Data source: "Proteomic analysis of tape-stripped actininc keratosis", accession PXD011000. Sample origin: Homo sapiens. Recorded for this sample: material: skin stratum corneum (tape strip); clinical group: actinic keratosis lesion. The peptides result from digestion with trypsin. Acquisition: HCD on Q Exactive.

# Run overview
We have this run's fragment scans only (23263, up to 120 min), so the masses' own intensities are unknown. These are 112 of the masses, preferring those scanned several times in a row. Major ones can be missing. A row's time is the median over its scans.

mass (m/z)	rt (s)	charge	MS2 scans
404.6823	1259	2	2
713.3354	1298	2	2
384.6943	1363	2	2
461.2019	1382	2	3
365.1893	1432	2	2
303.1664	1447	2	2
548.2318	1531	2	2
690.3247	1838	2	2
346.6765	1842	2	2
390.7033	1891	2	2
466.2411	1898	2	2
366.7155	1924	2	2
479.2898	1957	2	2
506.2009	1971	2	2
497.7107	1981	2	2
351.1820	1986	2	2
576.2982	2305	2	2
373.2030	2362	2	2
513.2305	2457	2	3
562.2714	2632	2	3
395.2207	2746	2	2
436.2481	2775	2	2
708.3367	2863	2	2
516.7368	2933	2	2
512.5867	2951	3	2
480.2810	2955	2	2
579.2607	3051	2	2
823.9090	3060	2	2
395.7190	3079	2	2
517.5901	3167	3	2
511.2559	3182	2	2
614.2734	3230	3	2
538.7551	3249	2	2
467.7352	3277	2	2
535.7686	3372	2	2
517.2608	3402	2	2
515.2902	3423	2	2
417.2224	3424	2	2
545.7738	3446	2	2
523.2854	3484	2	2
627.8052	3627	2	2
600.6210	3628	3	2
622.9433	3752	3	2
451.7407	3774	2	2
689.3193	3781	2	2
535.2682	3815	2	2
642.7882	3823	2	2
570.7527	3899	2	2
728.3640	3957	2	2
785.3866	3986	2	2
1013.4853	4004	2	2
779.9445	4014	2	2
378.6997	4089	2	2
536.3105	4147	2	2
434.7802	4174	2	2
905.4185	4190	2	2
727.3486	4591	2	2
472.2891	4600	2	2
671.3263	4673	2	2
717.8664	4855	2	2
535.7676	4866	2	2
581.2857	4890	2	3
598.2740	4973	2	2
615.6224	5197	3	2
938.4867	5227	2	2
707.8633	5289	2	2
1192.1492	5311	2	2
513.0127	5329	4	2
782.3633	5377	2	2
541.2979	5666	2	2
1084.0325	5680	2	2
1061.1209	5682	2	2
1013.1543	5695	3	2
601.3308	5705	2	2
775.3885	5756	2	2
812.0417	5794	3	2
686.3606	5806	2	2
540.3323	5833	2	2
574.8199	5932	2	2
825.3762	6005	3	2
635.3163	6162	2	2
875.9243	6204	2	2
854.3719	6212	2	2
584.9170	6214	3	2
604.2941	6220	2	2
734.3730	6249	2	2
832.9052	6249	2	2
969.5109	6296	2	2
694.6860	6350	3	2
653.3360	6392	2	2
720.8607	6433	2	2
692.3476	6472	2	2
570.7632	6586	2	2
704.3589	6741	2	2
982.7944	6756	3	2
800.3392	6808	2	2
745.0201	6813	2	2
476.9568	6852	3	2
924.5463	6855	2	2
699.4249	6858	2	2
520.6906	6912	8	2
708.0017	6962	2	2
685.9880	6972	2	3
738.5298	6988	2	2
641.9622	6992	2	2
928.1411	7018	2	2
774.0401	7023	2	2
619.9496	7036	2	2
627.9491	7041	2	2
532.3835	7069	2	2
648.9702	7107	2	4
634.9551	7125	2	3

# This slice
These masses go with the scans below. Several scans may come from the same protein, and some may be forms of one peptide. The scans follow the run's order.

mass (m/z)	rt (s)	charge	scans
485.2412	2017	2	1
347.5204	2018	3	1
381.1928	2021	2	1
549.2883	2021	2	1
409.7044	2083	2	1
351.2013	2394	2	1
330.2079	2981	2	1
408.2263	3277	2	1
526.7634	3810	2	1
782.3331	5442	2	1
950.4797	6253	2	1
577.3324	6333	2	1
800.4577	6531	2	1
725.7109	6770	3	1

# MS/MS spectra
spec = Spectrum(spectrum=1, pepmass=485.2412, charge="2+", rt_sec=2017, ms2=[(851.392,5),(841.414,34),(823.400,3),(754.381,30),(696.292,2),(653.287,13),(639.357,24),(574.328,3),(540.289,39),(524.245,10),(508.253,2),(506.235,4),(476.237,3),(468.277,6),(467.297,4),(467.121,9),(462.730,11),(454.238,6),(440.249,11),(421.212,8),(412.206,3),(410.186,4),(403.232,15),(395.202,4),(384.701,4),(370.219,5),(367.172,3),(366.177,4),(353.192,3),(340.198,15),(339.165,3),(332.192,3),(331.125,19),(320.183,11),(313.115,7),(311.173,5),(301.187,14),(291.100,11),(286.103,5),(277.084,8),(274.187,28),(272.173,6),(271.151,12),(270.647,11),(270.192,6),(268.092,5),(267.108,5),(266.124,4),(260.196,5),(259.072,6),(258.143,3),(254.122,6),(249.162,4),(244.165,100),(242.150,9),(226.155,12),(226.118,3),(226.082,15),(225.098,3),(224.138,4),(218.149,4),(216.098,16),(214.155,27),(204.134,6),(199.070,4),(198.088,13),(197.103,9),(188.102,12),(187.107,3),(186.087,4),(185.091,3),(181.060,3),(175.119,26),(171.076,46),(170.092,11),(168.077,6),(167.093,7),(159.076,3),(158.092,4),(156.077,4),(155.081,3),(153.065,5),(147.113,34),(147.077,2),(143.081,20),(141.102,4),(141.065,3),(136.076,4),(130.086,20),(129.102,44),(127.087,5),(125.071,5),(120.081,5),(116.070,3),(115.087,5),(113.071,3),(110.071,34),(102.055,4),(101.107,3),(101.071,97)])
Peak assignments:
175.119 → y1 +R
274.187 → y2 +V
403.232 → y3 +E
540.289 → y4 +H
270.647 → y4 2+
639.357 → y5 +V
320.183 → y5 2+
754.381 → y6 +D
841.414 → y7 +S
421.212 → y7 2+
216.098 → b2 +(cam)-AS
331.125 → b3 +D
696.292 → b6 +VHE
158.092 → y1-NH3
311.173 → y5-H2O 2+
823.400 → y7-H2O
412.206 → y7-H2O 2+
198.088 → b2-H2O
313.115 → b3-H2O
101.071 → a1
188.102 → a2
476.237 → precursor-H2O 2+
366.177 → internal VHE
102.055 → imm E
110.071 → imm H
Peptide: (cam)-ASDVHEVR (prob. 85%)
Protein: Pyruvate kinase PKM (PKM, P14618)

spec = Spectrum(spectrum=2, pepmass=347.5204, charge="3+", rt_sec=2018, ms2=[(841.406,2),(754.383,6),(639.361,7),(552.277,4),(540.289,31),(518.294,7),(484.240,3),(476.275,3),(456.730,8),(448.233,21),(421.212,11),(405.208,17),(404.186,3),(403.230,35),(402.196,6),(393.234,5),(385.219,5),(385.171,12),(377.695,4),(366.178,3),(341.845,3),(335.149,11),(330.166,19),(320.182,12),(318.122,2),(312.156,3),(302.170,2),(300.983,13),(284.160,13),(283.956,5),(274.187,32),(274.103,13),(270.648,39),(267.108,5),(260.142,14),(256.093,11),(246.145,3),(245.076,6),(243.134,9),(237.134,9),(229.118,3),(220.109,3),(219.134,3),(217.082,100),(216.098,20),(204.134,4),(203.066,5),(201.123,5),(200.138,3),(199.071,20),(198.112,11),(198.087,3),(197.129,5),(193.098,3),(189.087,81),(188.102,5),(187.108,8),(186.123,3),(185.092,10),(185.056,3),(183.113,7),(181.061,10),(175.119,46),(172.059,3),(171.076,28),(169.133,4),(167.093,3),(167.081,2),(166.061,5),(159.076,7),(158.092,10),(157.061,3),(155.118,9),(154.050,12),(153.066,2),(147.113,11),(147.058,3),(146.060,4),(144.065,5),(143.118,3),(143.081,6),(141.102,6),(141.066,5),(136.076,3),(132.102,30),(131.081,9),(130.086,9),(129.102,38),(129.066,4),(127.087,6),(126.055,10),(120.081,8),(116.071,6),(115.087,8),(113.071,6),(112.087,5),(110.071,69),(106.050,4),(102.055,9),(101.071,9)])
Against scan 1, the neutral mass is about 71.07 Da heavier. The peaks in common include that scan's y2, y3, y4, y4 2+, y5, y5 2+, y6 and y7 2+. Moved by the same mass: scan 1's b3 to 402.196 (b4 here).
Peak assignments:
175.119 → y1 +R
274.187 → y2 +V
403.230 → y3 +E
540.289 → y4 +H
270.648 → y4 2+
639.361 → y5 +V
320.182 → y5 2+
754.383 → y6 +D
377.695 → y6 2+
421.212 → y7 2+ +S
456.730 → y8 2+ +A
200.138 → b2 +KA
402.196 → b4 +SD
158.092 → y1-NH3
385.219 → y3-H2O
183.113 → b2-NH3
385.171 → b4-NH3
484.240 → b5-NH3
341.845 → precursor-NH3 3+
256.093 → internal ASD-H2O
274.103 → internal ASD
366.178 → internal VHE
102.055 → imm E
110.071 → imm H
112.087 → imm R-NH3
Peptide: KASDVHEVR (prob. 99%)
Protein: Pyruvate kinase PKM (PKM, P14618)

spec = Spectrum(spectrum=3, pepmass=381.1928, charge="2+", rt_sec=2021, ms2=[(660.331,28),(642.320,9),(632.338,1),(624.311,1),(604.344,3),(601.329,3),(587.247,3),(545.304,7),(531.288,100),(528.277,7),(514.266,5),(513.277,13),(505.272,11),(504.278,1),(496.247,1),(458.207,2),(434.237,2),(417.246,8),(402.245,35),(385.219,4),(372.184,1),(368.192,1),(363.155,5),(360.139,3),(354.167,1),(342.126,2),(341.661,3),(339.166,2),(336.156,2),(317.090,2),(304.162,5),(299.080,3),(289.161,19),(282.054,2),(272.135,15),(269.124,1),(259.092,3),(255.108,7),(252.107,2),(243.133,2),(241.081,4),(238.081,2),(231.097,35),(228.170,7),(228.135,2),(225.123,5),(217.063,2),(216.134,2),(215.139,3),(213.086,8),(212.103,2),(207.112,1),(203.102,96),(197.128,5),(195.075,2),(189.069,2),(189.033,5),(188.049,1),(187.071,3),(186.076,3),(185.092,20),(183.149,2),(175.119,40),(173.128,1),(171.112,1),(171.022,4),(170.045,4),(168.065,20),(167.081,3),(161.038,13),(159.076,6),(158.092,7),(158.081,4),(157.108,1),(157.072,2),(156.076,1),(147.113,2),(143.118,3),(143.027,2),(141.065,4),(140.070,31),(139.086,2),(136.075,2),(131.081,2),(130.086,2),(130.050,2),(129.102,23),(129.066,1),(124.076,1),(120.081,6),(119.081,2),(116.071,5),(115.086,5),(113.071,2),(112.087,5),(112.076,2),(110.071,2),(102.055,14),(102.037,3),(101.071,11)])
Peak assignments:
175.119 → y1 +R
402.245 → y4 +AVG
531.288 → y5 +E
660.331 → y6 +E
231.097 → b2 +TE
360.139 → b3 +E
157.108 → y1-H2O
158.092 → y1-NH3
385.219 → y4-NH3
513.277 → y5-H2O
514.266 → y5-NH3
642.320 → y6-H2O
213.086 → b2-H2O
342.126 → b3-H2O
203.102 → a2
372.184 → precursor-H2O 2+
143.118 → internal AV-CO
171.112 → internal AV
228.135 → internal AVG
241.081 → internal EE-H2O
259.092 → internal EE
102.055 → imm E
112.087 → imm R-NH3
Peptide: TEEAVGR (prob. 90%)
Protein: Serine/threonine-protein phosphatase 6 regulatory subunit 2 (PPP6R2, O75170)

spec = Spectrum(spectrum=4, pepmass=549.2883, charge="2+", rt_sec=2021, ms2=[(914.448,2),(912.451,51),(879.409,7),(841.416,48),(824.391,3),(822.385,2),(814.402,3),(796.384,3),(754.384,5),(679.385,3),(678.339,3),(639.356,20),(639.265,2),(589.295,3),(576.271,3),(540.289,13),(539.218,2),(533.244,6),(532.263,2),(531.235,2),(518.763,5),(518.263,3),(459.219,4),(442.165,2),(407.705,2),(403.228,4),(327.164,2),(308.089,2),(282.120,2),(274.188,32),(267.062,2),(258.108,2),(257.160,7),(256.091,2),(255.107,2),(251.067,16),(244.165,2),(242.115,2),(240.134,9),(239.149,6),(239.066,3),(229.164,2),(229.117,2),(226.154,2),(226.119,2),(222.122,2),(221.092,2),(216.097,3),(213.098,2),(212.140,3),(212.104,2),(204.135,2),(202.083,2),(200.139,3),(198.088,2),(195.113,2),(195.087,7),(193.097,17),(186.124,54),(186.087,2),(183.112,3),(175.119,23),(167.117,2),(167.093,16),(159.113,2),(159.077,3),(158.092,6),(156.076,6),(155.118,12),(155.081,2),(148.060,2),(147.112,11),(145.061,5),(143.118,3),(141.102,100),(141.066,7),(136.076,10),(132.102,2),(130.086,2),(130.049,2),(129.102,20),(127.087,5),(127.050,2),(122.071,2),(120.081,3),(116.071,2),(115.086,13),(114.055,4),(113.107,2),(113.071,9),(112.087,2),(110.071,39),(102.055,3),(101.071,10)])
Relative to scan 2, the neutral mass is about 57.02 Da heavier. The peaks in common include that scan's y1, y2, y3, y4, y5 and y6. Moved by the same mass: that scan's b2 to 257.160, b4 to 459.219.
Peak assignments:
175.119 → y1 +R
274.188 → y2 +V
403.228 → y3 +E
540.289 → y4 +H
639.356 → y5 +V
754.384 → y6 +D
841.416 → y7 +S
912.451 → y8 +A
186.124 → b1 +(cam)-K
257.160 → b2 +A
459.219 → b4 +SD
824.391 → b7 +VHE
158.092 → y1-NH3
239.149 → b2-H2O
240.134 → b2-NH3
327.164 → b3-NH3
229.164 → a2
141.066 → internal AS-H2O
159.077 → internal AS
229.117 → internal EV
102.055 → imm E
110.071 → imm H
112.087 → imm R-NH3
Peptide: (cam)-KASDVHEVR (prob. 65%); alternatively K(cam)ASDVHEVR (prob. 20%)
Localization is not certain.
Protein: Pyruvate kinase PKM (PKM, P14618)

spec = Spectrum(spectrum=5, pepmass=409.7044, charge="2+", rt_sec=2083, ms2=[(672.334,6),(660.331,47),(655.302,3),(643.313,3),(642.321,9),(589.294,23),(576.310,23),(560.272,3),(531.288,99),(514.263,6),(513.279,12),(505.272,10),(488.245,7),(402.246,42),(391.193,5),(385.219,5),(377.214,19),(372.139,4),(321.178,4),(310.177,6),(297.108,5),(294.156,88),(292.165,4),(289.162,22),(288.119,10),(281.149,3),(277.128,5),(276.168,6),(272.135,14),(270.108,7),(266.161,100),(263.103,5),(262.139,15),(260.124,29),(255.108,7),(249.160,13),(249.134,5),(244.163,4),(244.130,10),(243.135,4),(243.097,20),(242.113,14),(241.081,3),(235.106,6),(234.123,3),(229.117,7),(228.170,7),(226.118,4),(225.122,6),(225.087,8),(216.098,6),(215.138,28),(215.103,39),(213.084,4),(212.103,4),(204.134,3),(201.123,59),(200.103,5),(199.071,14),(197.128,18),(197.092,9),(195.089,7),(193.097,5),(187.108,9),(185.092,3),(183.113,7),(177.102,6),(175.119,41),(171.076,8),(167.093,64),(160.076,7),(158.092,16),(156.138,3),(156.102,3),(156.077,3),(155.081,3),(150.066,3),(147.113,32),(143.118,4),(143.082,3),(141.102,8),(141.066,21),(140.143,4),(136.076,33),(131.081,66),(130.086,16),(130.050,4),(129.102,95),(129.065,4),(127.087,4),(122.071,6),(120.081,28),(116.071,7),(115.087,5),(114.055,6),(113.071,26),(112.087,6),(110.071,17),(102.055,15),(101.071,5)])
Compared with scan 3, this peptide measures about 57.02 Da heavier. The peaks in common include that scan's y1, y4, y5 and y6. Shifted by that mass: scan 3's b2 to 288.119.
Peak assignments:
175.119 → y1 +R
402.246 → y4 +AVG
531.288 → y5 +E
660.331 → y6 +E
288.119 → b2 +(cam)-TE
158.092 → y1-NH3
385.219 → y4-NH3
513.279 → y5-H2O
514.263 → y5-NH3
642.321 → y6-H2O
270.108 → b2-H2O
131.081 → a1
260.124 → a2
102.055 → imm E
112.087 → imm R-NH3
Peptide: (cam)-TEEAVGR (prob. 80%); alternatively ASEDQLR (prob. 5%)
More than one sequence is compatible with the scan.
Protein: Serine/threonine-protein phosphatase 6 regulatory subunit 2 (PPP6R2, O75170), if the peptide is right

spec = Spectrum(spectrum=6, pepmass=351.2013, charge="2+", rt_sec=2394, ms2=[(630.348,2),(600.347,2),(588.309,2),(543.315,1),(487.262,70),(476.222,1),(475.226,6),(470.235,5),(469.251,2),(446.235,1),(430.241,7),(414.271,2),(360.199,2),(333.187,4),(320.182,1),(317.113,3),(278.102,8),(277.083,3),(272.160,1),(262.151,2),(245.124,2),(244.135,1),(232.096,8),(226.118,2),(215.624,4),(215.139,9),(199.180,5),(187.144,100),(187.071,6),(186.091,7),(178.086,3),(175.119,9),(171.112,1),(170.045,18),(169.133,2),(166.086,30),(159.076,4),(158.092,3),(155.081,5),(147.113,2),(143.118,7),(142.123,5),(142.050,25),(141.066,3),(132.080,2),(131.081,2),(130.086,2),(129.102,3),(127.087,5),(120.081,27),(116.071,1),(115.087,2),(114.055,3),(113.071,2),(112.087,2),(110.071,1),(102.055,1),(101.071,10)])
Peak assignments:
175.119 → y1 +R
262.151 → y2 +S
333.187 → y3 +A
430.241 → y4 +P
215.624 → y4 2+
487.262 → y5 +G
244.135 → y5 2+
600.347 → y6 +I
215.139 → b2 +TI
272.160 → b3 +G
158.092 → y1-NH3
245.124 → y2-NH3
469.251 → y5-H2O
470.235 → y5-NH3
187.144 → a2
127.087 → internal GP-CO
131.081 → internal AS-CO
141.066 → internal AS-H2O
143.118 → internal IG-CO
155.081 → internal GP
159.076 → internal AS
171.112 → internal IG
226.118 → internal GPA
112.087 → imm R-NH3
Peptide: TIGPASR (prob. 99%)
Protein: Pyruvate kinase PKM (PKM, P14618) (or a close relative)

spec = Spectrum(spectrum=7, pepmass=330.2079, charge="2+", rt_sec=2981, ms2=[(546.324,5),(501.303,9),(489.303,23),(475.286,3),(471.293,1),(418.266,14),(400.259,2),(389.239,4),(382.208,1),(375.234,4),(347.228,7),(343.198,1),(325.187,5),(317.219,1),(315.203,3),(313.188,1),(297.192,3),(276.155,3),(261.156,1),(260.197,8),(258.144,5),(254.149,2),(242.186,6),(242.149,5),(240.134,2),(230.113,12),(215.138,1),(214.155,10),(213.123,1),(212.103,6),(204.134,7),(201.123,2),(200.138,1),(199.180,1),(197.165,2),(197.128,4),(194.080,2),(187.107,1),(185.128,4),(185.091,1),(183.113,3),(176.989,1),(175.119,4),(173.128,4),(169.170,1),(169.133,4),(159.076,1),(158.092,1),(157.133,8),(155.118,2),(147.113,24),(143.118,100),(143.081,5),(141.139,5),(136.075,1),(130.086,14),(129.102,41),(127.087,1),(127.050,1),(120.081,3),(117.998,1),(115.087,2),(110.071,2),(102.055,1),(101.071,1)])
Peak assignments:
147.113 → y1 +K
260.197 → y2 +L
347.228 → y3 +S
418.266 → y4 +A
489.303 → y5 +A
546.324 → y6 +G
242.149 → b3 +LGA
313.188 → b4 +A
129.102 → y1-H2O
130.086 → y1-NH3
242.186 → y2-H2O
400.259 → y4-H2O
201.123 → y4-NH3 2+
471.293 → y5-H2O
382.208 → b5-H2O
143.118 → a2
214.155 → a3
115.087 → internal AA-CO
143.081 → internal AA
159.076 → internal AS
212.103 → internal AAS-H2O
230.113 → internal AAS
343.198 → internal AASL
Peptide: LGAASLK (prob. 99%)
Protein: Pre-mRNA-splicing factor ATP-dependent RNA helicase DHX16 (DHX16, O60231)

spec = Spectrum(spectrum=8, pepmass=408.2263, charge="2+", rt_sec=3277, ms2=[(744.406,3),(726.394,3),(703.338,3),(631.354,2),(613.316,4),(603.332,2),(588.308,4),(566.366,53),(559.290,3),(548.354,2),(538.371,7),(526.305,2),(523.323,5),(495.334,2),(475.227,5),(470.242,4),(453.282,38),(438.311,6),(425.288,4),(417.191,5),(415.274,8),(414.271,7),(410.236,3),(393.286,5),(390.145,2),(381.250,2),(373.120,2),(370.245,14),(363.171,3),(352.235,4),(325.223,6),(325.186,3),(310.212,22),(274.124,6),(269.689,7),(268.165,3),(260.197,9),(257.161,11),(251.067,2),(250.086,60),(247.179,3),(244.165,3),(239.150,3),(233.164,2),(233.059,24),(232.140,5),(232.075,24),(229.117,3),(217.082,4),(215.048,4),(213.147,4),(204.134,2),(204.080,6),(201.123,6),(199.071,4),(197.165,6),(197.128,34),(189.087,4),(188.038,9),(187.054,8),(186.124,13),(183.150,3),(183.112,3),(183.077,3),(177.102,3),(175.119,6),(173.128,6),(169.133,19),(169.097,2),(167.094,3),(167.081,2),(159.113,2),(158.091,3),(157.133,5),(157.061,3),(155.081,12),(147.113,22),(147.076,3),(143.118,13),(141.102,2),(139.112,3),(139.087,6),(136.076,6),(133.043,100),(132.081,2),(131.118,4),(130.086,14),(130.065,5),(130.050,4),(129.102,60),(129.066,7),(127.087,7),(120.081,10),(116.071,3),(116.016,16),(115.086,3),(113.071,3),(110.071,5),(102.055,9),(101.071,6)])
Peak assignments:
250.086 → y2 +C(cam)A
363.171 → y3 +I
559.290 → y5 +PV
744.406 → y7 +GK
129.066 → b2 +AG
257.161 → b3 +K
453.282 → b5 +PV
566.366 → b6 +I
726.394 → b7 +C(cam)
232.075 → y2-H2O
239.150 → b3-H2O
169.097 → b4-NH3 2+
548.354 → b6-H2O
101.071 → a2
425.288 → a5
538.371 → a6
310.212 → internal PVI
325.223 → internal KPV
470.242 → internal PVIC(cam)
133.043 → imm C(cam)
Peptide: AGKPVIC(cam)A (prob. 98%)
Protein: Pyruvate kinase PKM (PKM, P14618)

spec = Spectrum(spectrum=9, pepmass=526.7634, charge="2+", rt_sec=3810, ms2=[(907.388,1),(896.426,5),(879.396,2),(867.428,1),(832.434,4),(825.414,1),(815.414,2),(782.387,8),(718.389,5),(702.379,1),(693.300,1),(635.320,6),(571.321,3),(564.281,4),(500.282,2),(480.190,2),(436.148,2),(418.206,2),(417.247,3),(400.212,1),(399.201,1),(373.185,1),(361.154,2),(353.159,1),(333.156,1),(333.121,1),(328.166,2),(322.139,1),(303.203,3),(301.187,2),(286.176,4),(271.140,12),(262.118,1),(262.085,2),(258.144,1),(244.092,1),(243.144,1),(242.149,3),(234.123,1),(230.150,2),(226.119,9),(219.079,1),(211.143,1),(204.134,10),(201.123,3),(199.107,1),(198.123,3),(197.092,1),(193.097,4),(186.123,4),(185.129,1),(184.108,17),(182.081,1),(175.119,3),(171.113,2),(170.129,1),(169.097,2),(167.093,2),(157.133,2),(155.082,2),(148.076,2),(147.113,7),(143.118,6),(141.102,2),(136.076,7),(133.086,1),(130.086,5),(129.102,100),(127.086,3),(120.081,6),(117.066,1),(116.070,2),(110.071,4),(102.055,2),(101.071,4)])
Peak assignments:
147.113 → y1 +K
204.134 → y2 +G
303.203 → y3 +V
417.247 → y4 +N
564.281 → y5 +M(ox)
635.320 → y6 +A
782.387 → y7 +F
896.426 → y8 +N
271.140 → b2 +(cam)-VN
418.206 → b3 +F
130.086 → y1-NH3
186.123 → y2-H2O
286.176 → y3-NH3
500.282 → y5-CH4SO
571.321 → y6-CH4SO
718.389 → y7-CH4SO
832.434 → y8-CH4SO
879.396 → y8-NH3
129.102 → a1
243.144 → a2
219.079 → internal AM(ox)
234.123 → internal NF-CO
262.085 → internal M(ox)N
262.118 → internal NF
333.121 → internal AM(ox)N
333.156 → internal NFA
361.154 → internal M(ox)NV
480.190 → internal NFAM(ox)
120.081 → imm F
Peptide: (cam)-VNFAM(ox)NVGK (prob. 90%)
Protein: Pyruvate kinase PKM (PKM, P14618)

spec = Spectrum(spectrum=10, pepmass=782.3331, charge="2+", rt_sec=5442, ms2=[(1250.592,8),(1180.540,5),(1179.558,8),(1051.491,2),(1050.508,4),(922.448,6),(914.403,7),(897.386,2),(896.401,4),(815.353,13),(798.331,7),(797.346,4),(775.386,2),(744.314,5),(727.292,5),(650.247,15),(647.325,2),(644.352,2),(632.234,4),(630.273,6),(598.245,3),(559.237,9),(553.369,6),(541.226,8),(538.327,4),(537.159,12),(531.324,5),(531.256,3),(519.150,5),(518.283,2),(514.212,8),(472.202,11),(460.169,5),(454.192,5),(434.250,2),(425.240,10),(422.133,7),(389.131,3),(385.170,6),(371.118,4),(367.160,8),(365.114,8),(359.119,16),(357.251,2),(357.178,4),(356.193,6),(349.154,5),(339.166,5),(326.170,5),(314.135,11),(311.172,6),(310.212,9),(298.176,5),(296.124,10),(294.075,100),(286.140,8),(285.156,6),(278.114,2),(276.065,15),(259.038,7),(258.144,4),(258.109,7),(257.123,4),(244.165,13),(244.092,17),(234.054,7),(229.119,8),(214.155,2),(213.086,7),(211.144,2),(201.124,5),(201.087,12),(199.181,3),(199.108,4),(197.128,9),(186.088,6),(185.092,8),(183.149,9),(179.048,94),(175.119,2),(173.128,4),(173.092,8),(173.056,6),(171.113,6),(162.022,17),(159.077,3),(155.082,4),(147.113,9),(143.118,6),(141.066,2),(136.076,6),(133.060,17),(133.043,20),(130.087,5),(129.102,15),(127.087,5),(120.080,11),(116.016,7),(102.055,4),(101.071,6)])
Peak assignments:
179.048 → y1 +C(cam)
294.075 → y2 +D
365.114 → y3 +A
422.133 → y4 +G
537.159 → y5 +D
650.247 → y6 +L
201.087 → b2 +AE
258.109 → b3 +G
460.169 → b5 +SD
559.237 → b6 +V
630.273 → b7 +A
744.314 → b8 +N
815.353 → b9 +A
276.065 → y2-H2O
519.150 → y5-H2O
632.234 → y6-H2O
541.226 → b6-H2O
727.292 → b8-NH3
797.346 → b9-H2O
798.331 → b9-NH3
897.386 → b10-NH3
173.092 → a2
143.118 → internal VA-CO
171.113 → internal VA
173.056 → internal DG
186.088 → internal AN
201.124 → internal LD-CO
229.119 → internal LD
244.092 → internal DGA
257.123 → internal ANA
285.156 → internal VAN
286.140 → internal DVA
356.193 → internal VANA
357.178 → internal LDGA
359.119 → internal DGAD
389.131 → internal EGSD
102.055 → imm E
133.043 → imm C(cam)
Peptide: AEGSDVANAVLDGADC(cam) (prob. 99%)
Protein: Pyruvate kinase PKM (PKM, P14618)

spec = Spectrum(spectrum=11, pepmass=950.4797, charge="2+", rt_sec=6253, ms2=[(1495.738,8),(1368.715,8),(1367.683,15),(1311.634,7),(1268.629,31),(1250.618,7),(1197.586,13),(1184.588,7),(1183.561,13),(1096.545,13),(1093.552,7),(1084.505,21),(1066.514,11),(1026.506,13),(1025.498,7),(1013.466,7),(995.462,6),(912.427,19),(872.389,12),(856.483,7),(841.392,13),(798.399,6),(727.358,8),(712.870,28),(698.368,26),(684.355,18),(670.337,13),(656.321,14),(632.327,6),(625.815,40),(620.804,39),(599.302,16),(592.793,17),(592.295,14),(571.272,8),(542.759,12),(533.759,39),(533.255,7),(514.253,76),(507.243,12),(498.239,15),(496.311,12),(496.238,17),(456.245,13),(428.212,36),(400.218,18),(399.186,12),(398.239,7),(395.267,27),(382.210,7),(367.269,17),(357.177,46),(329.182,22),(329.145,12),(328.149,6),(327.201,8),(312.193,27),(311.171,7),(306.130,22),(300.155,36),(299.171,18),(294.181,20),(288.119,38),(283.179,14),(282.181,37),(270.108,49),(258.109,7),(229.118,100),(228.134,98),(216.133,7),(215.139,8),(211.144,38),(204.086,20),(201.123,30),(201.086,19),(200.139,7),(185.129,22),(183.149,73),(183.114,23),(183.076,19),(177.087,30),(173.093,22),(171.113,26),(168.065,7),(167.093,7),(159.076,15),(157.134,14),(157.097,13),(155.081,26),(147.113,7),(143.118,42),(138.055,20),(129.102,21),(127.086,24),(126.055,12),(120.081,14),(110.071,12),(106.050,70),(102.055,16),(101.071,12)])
Peak assignments:
106.050 → y1 +S
177.087 → y2 +A
306.130 → y3 +E
533.255 → y6 +GAV
632.327 → y7 +V
185.129 → b2 +LA
282.181 → b3 +P
395.267 → b4 +I
496.311 → b5 +T
698.368 → b7 +SD
1025.498 → b10 +PTE
1096.545 → b11 +A
1197.586 → b12 +T
1268.629 → b13 +A
1367.683 → b14 +V
1495.738 → b16 +GA
159.076 → y2-H2O
288.119 → y3-H2O
1184.588 → y13-H2O
1250.618 → b13-H2O
157.134 → a2
367.269 → a4
228.134 → internal AVG
294.181 → internal PIT-H2O
299.171 → internal AVGA
300.155 → internal AVE
312.193 → internal PIT
327.201 → internal VGAV
328.149 → internal PTE
329.182 → internal TAVG
357.177 → internal GAVE
399.186 → internal PTEA
514.253 → internal PITSD
571.272 → internal PTEATA
102.055 → imm E
Peptide: LAPITSDPTEATAVGAVEAS (prob. 99%)
Protein: Pyruvate kinase PKM (PKM, P14618)

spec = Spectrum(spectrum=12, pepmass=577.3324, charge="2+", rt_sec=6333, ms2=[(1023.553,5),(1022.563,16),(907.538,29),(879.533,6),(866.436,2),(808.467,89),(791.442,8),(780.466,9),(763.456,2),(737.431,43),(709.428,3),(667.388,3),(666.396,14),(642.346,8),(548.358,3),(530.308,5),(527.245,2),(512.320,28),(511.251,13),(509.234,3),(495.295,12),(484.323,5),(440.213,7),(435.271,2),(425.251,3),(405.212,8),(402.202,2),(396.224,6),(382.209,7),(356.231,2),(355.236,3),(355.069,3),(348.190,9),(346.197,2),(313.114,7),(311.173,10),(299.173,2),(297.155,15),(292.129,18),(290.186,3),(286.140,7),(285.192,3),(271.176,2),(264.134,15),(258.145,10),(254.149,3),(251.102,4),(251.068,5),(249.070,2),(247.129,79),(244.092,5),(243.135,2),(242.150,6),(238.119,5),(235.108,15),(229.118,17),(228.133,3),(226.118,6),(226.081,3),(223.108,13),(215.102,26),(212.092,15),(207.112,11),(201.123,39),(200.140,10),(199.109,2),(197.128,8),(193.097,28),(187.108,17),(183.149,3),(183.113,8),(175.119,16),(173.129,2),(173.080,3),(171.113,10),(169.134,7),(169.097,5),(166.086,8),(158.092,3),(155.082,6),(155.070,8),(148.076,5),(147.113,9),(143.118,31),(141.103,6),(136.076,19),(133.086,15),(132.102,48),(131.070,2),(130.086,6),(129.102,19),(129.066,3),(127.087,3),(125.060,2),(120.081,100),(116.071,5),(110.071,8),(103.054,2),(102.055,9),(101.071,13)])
Peak assignments:
132.102 → y1 +L
247.129 → y2 +D
346.197 → y3 +V
642.346 → y7
285.192 → b3 +KGV
512.320 → b5 +NL
666.396 → b7 +PG
737.431 → b8 +A
808.467 → b9 +A
907.538 → b10 +V
1022.563 → b11 +D
229.118 → y2-H2O
169.097 → b2-NH3
382.209 → b4-NH3
495.295 → b5-NH3
791.442 → b9-NH3
396.224 → b9-NH3 2+
484.323 → a5
226.118 → internal PGA
242.150 → internal AAV
286.140 → internal AVD
297.155 → internal PGAA
299.173 → internal GAAV
511.251 → internal PGAAVD
Peptide: KGVNLPGAAVDL (prob. 99%)
Protein: Pyruvate kinase PKM (PKM, P14618)

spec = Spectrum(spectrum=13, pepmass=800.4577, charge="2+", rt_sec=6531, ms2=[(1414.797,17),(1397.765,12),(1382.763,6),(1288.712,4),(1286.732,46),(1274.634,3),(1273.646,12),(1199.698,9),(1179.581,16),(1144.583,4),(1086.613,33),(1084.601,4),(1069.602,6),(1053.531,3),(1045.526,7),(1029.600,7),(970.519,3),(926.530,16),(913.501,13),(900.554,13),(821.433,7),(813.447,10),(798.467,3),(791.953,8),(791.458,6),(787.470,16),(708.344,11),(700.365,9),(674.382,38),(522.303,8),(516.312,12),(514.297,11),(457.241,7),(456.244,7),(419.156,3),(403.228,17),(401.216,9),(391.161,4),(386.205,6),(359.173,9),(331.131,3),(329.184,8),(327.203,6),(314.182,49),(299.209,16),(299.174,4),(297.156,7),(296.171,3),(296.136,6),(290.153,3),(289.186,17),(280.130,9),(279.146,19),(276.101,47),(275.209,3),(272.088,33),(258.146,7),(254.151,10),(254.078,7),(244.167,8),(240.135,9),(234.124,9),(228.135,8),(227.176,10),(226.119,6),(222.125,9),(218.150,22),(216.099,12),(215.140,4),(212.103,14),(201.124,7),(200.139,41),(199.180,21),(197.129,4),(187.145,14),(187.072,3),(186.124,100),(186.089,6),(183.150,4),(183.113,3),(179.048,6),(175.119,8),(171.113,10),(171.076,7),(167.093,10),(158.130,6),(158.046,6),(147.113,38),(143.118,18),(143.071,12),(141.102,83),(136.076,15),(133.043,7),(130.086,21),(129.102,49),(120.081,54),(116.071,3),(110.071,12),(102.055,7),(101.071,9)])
Peak assignments:
147.113 → y1 +K
218.150 → y2 +A
289.186 → y3 +A
403.228 → y4 +N
516.312 → y5 +L
674.382 → y7 +GT
787.470 → y8 +I
900.554 → y9 +L
1029.600 → y10 +E
1086.613 → y11 +G
1199.698 → y12 +L
1286.732 → y13 +S
1414.797 → y14 +Q
186.124 → b1 +(cam)-K
314.182 → b2 +Q
401.216 → b3 +S
514.297 → b4 +L
700.365 → b6 +GE
813.447 → b7 +L
926.530 → b8 +I
1084.601 → b10 +GT
1382.763 → b13 +LNA
129.102 → y1-H2O
130.086 → y1-NH3
200.139 → y2-H2O
201.124 → y2-NH3
386.205 → y4-NH3
329.184 → y7-NH3 2+
1397.765 → y14-NH3
296.171 → b2-H2O
297.156 → b2-NH3
158.130 → a1
791.458 → precursor-H2O 2+
143.118 → internal LG-CO
171.113 → internal LG
186.089 → internal NA
187.072 → internal GE
187.145 → internal TL-CO
197.129 → internal TL-H2O
199.180 → internal LI-CO
215.140 → internal TL
216.099 → internal QS
227.176 → internal LI
228.135 → internal LN
240.135 → internal SLG-H2O
258.146 → internal SLG
299.174 → internal LNA
101.071 → imm Q
102.055 → imm E
791.953 → precursor-H2O 2+ M+1
Peptide: (cam)-KQSLGELIGTLNAAK (prob. 85%); alternatively K(cam)QSLGELIGTLNAAK (prob. 5%)
Localization is not certain.
Protein: Triosephosphate isomerase (TPI1, P60174)

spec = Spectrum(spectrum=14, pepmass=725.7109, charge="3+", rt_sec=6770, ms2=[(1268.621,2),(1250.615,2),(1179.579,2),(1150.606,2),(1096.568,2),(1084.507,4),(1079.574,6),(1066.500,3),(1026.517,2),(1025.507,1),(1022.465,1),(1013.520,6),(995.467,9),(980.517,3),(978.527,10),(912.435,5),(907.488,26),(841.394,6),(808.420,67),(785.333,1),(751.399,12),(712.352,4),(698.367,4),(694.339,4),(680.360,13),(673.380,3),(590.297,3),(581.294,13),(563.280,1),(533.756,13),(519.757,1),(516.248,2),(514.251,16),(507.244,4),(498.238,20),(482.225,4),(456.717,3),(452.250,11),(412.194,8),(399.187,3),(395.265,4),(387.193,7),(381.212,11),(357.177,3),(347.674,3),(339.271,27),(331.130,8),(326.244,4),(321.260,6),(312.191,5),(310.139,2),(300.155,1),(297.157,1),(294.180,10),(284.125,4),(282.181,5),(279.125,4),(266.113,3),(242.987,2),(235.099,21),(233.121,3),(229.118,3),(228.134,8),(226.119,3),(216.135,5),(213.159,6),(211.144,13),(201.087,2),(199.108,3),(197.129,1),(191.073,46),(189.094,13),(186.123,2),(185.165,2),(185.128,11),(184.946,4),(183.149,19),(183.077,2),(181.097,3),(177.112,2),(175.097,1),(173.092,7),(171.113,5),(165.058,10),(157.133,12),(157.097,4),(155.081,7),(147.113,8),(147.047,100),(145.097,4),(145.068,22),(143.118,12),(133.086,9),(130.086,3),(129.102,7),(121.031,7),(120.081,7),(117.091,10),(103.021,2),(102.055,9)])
Relative to scan 11, the neutral mass is about 275.17 Da heavier. Recurring here: scan 11's b2, b3, b4, b7 and b10. Shifted by that mass: scan 11's y1 to 381.212 (y3 here), y2 to 452.250 (y4 here), y3 to 581.294 (y5 here), y6 to 808.420 (y8 here), y7 to 907.488 (y9 here).
Peak assignments:
147.113 → y1 +K
294.180 → y2 +F
381.212 → y3 +S
452.250 → y4 +A
581.294 → y5 +E
680.360 → y6 +V
751.399 → y7 +A
808.420 → y8 +G
907.488 → y9 +V
978.527 → y10 +A
1079.574 → y11 +T
1150.606 → y12 +A
185.128 → b2 +LA
282.181 → b3 +P
395.265 → b4 +I
698.367 → b7 +TSD
1025.507 → b10 +PTE
129.102 → y1-H2O
130.086 → y1-NH3
563.280 → y5-H2O
1179.579 → b12-H2O
1250.615 → b13-H2O
157.133 → a2
228.134 → internal AVG
300.155 → internal AVE
312.191 → internal PIT
357.177 → internal GAVE
399.187 → internal PTEA
514.251 → internal PITSD
102.055 → imm E
120.081 → imm F
Peptide: LAPITSDPTEATAVGAVEASFK (prob. 99%)
Protein: Pyruvate kinase PKM (PKM, P14618)

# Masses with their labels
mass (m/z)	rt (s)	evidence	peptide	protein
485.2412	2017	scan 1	(cam)-ASDVHEVR	PKM
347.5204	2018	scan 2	KASDVHEVR	PKM
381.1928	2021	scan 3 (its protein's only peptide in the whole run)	TEEAVGR	PPP6R2 (rests on one peptide)
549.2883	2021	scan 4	(cam)-KASDVHEVR (site uncertain)	PKM
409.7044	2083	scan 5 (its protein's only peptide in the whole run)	(cam)-TEEAVGR (uncertain)	PPP6R2, if the peptide is right (rests on one peptide)
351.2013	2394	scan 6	TIGPASR	PKM (or a close relative)
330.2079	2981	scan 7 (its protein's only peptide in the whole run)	LGAASLK	DHX16 (rests on one peptide)
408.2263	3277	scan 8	AGKPVIC(cam)A	PKM
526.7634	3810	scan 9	(cam)-VNFAM(ox)NVGK	PKM
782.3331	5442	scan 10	AEGSDVANAVLDGADC(cam)	PKM
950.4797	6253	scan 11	LAPITSDPTEATAVGAVEAS	PKM
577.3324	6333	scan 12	KGVNLPGAAVDL	PKM
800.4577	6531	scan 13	(cam)-KQSLGELIGTLNAAK (site uncertain)	TPI1
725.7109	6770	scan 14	LAPITSDPTEATAVGAVEASFK	PKM

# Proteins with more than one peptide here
- Scans 1, 2, 4, 6, 8, 9, 10, 11, 12 and 14: 9 peptides of Pyruvate kinase PKM (PKM, P14618). These scans cover residues 50-56, 207-218, 247-255, 320-327, 343-358, 401-422 and 490-498 of its 531 residues. 1 of the peptides could also come from a close relative.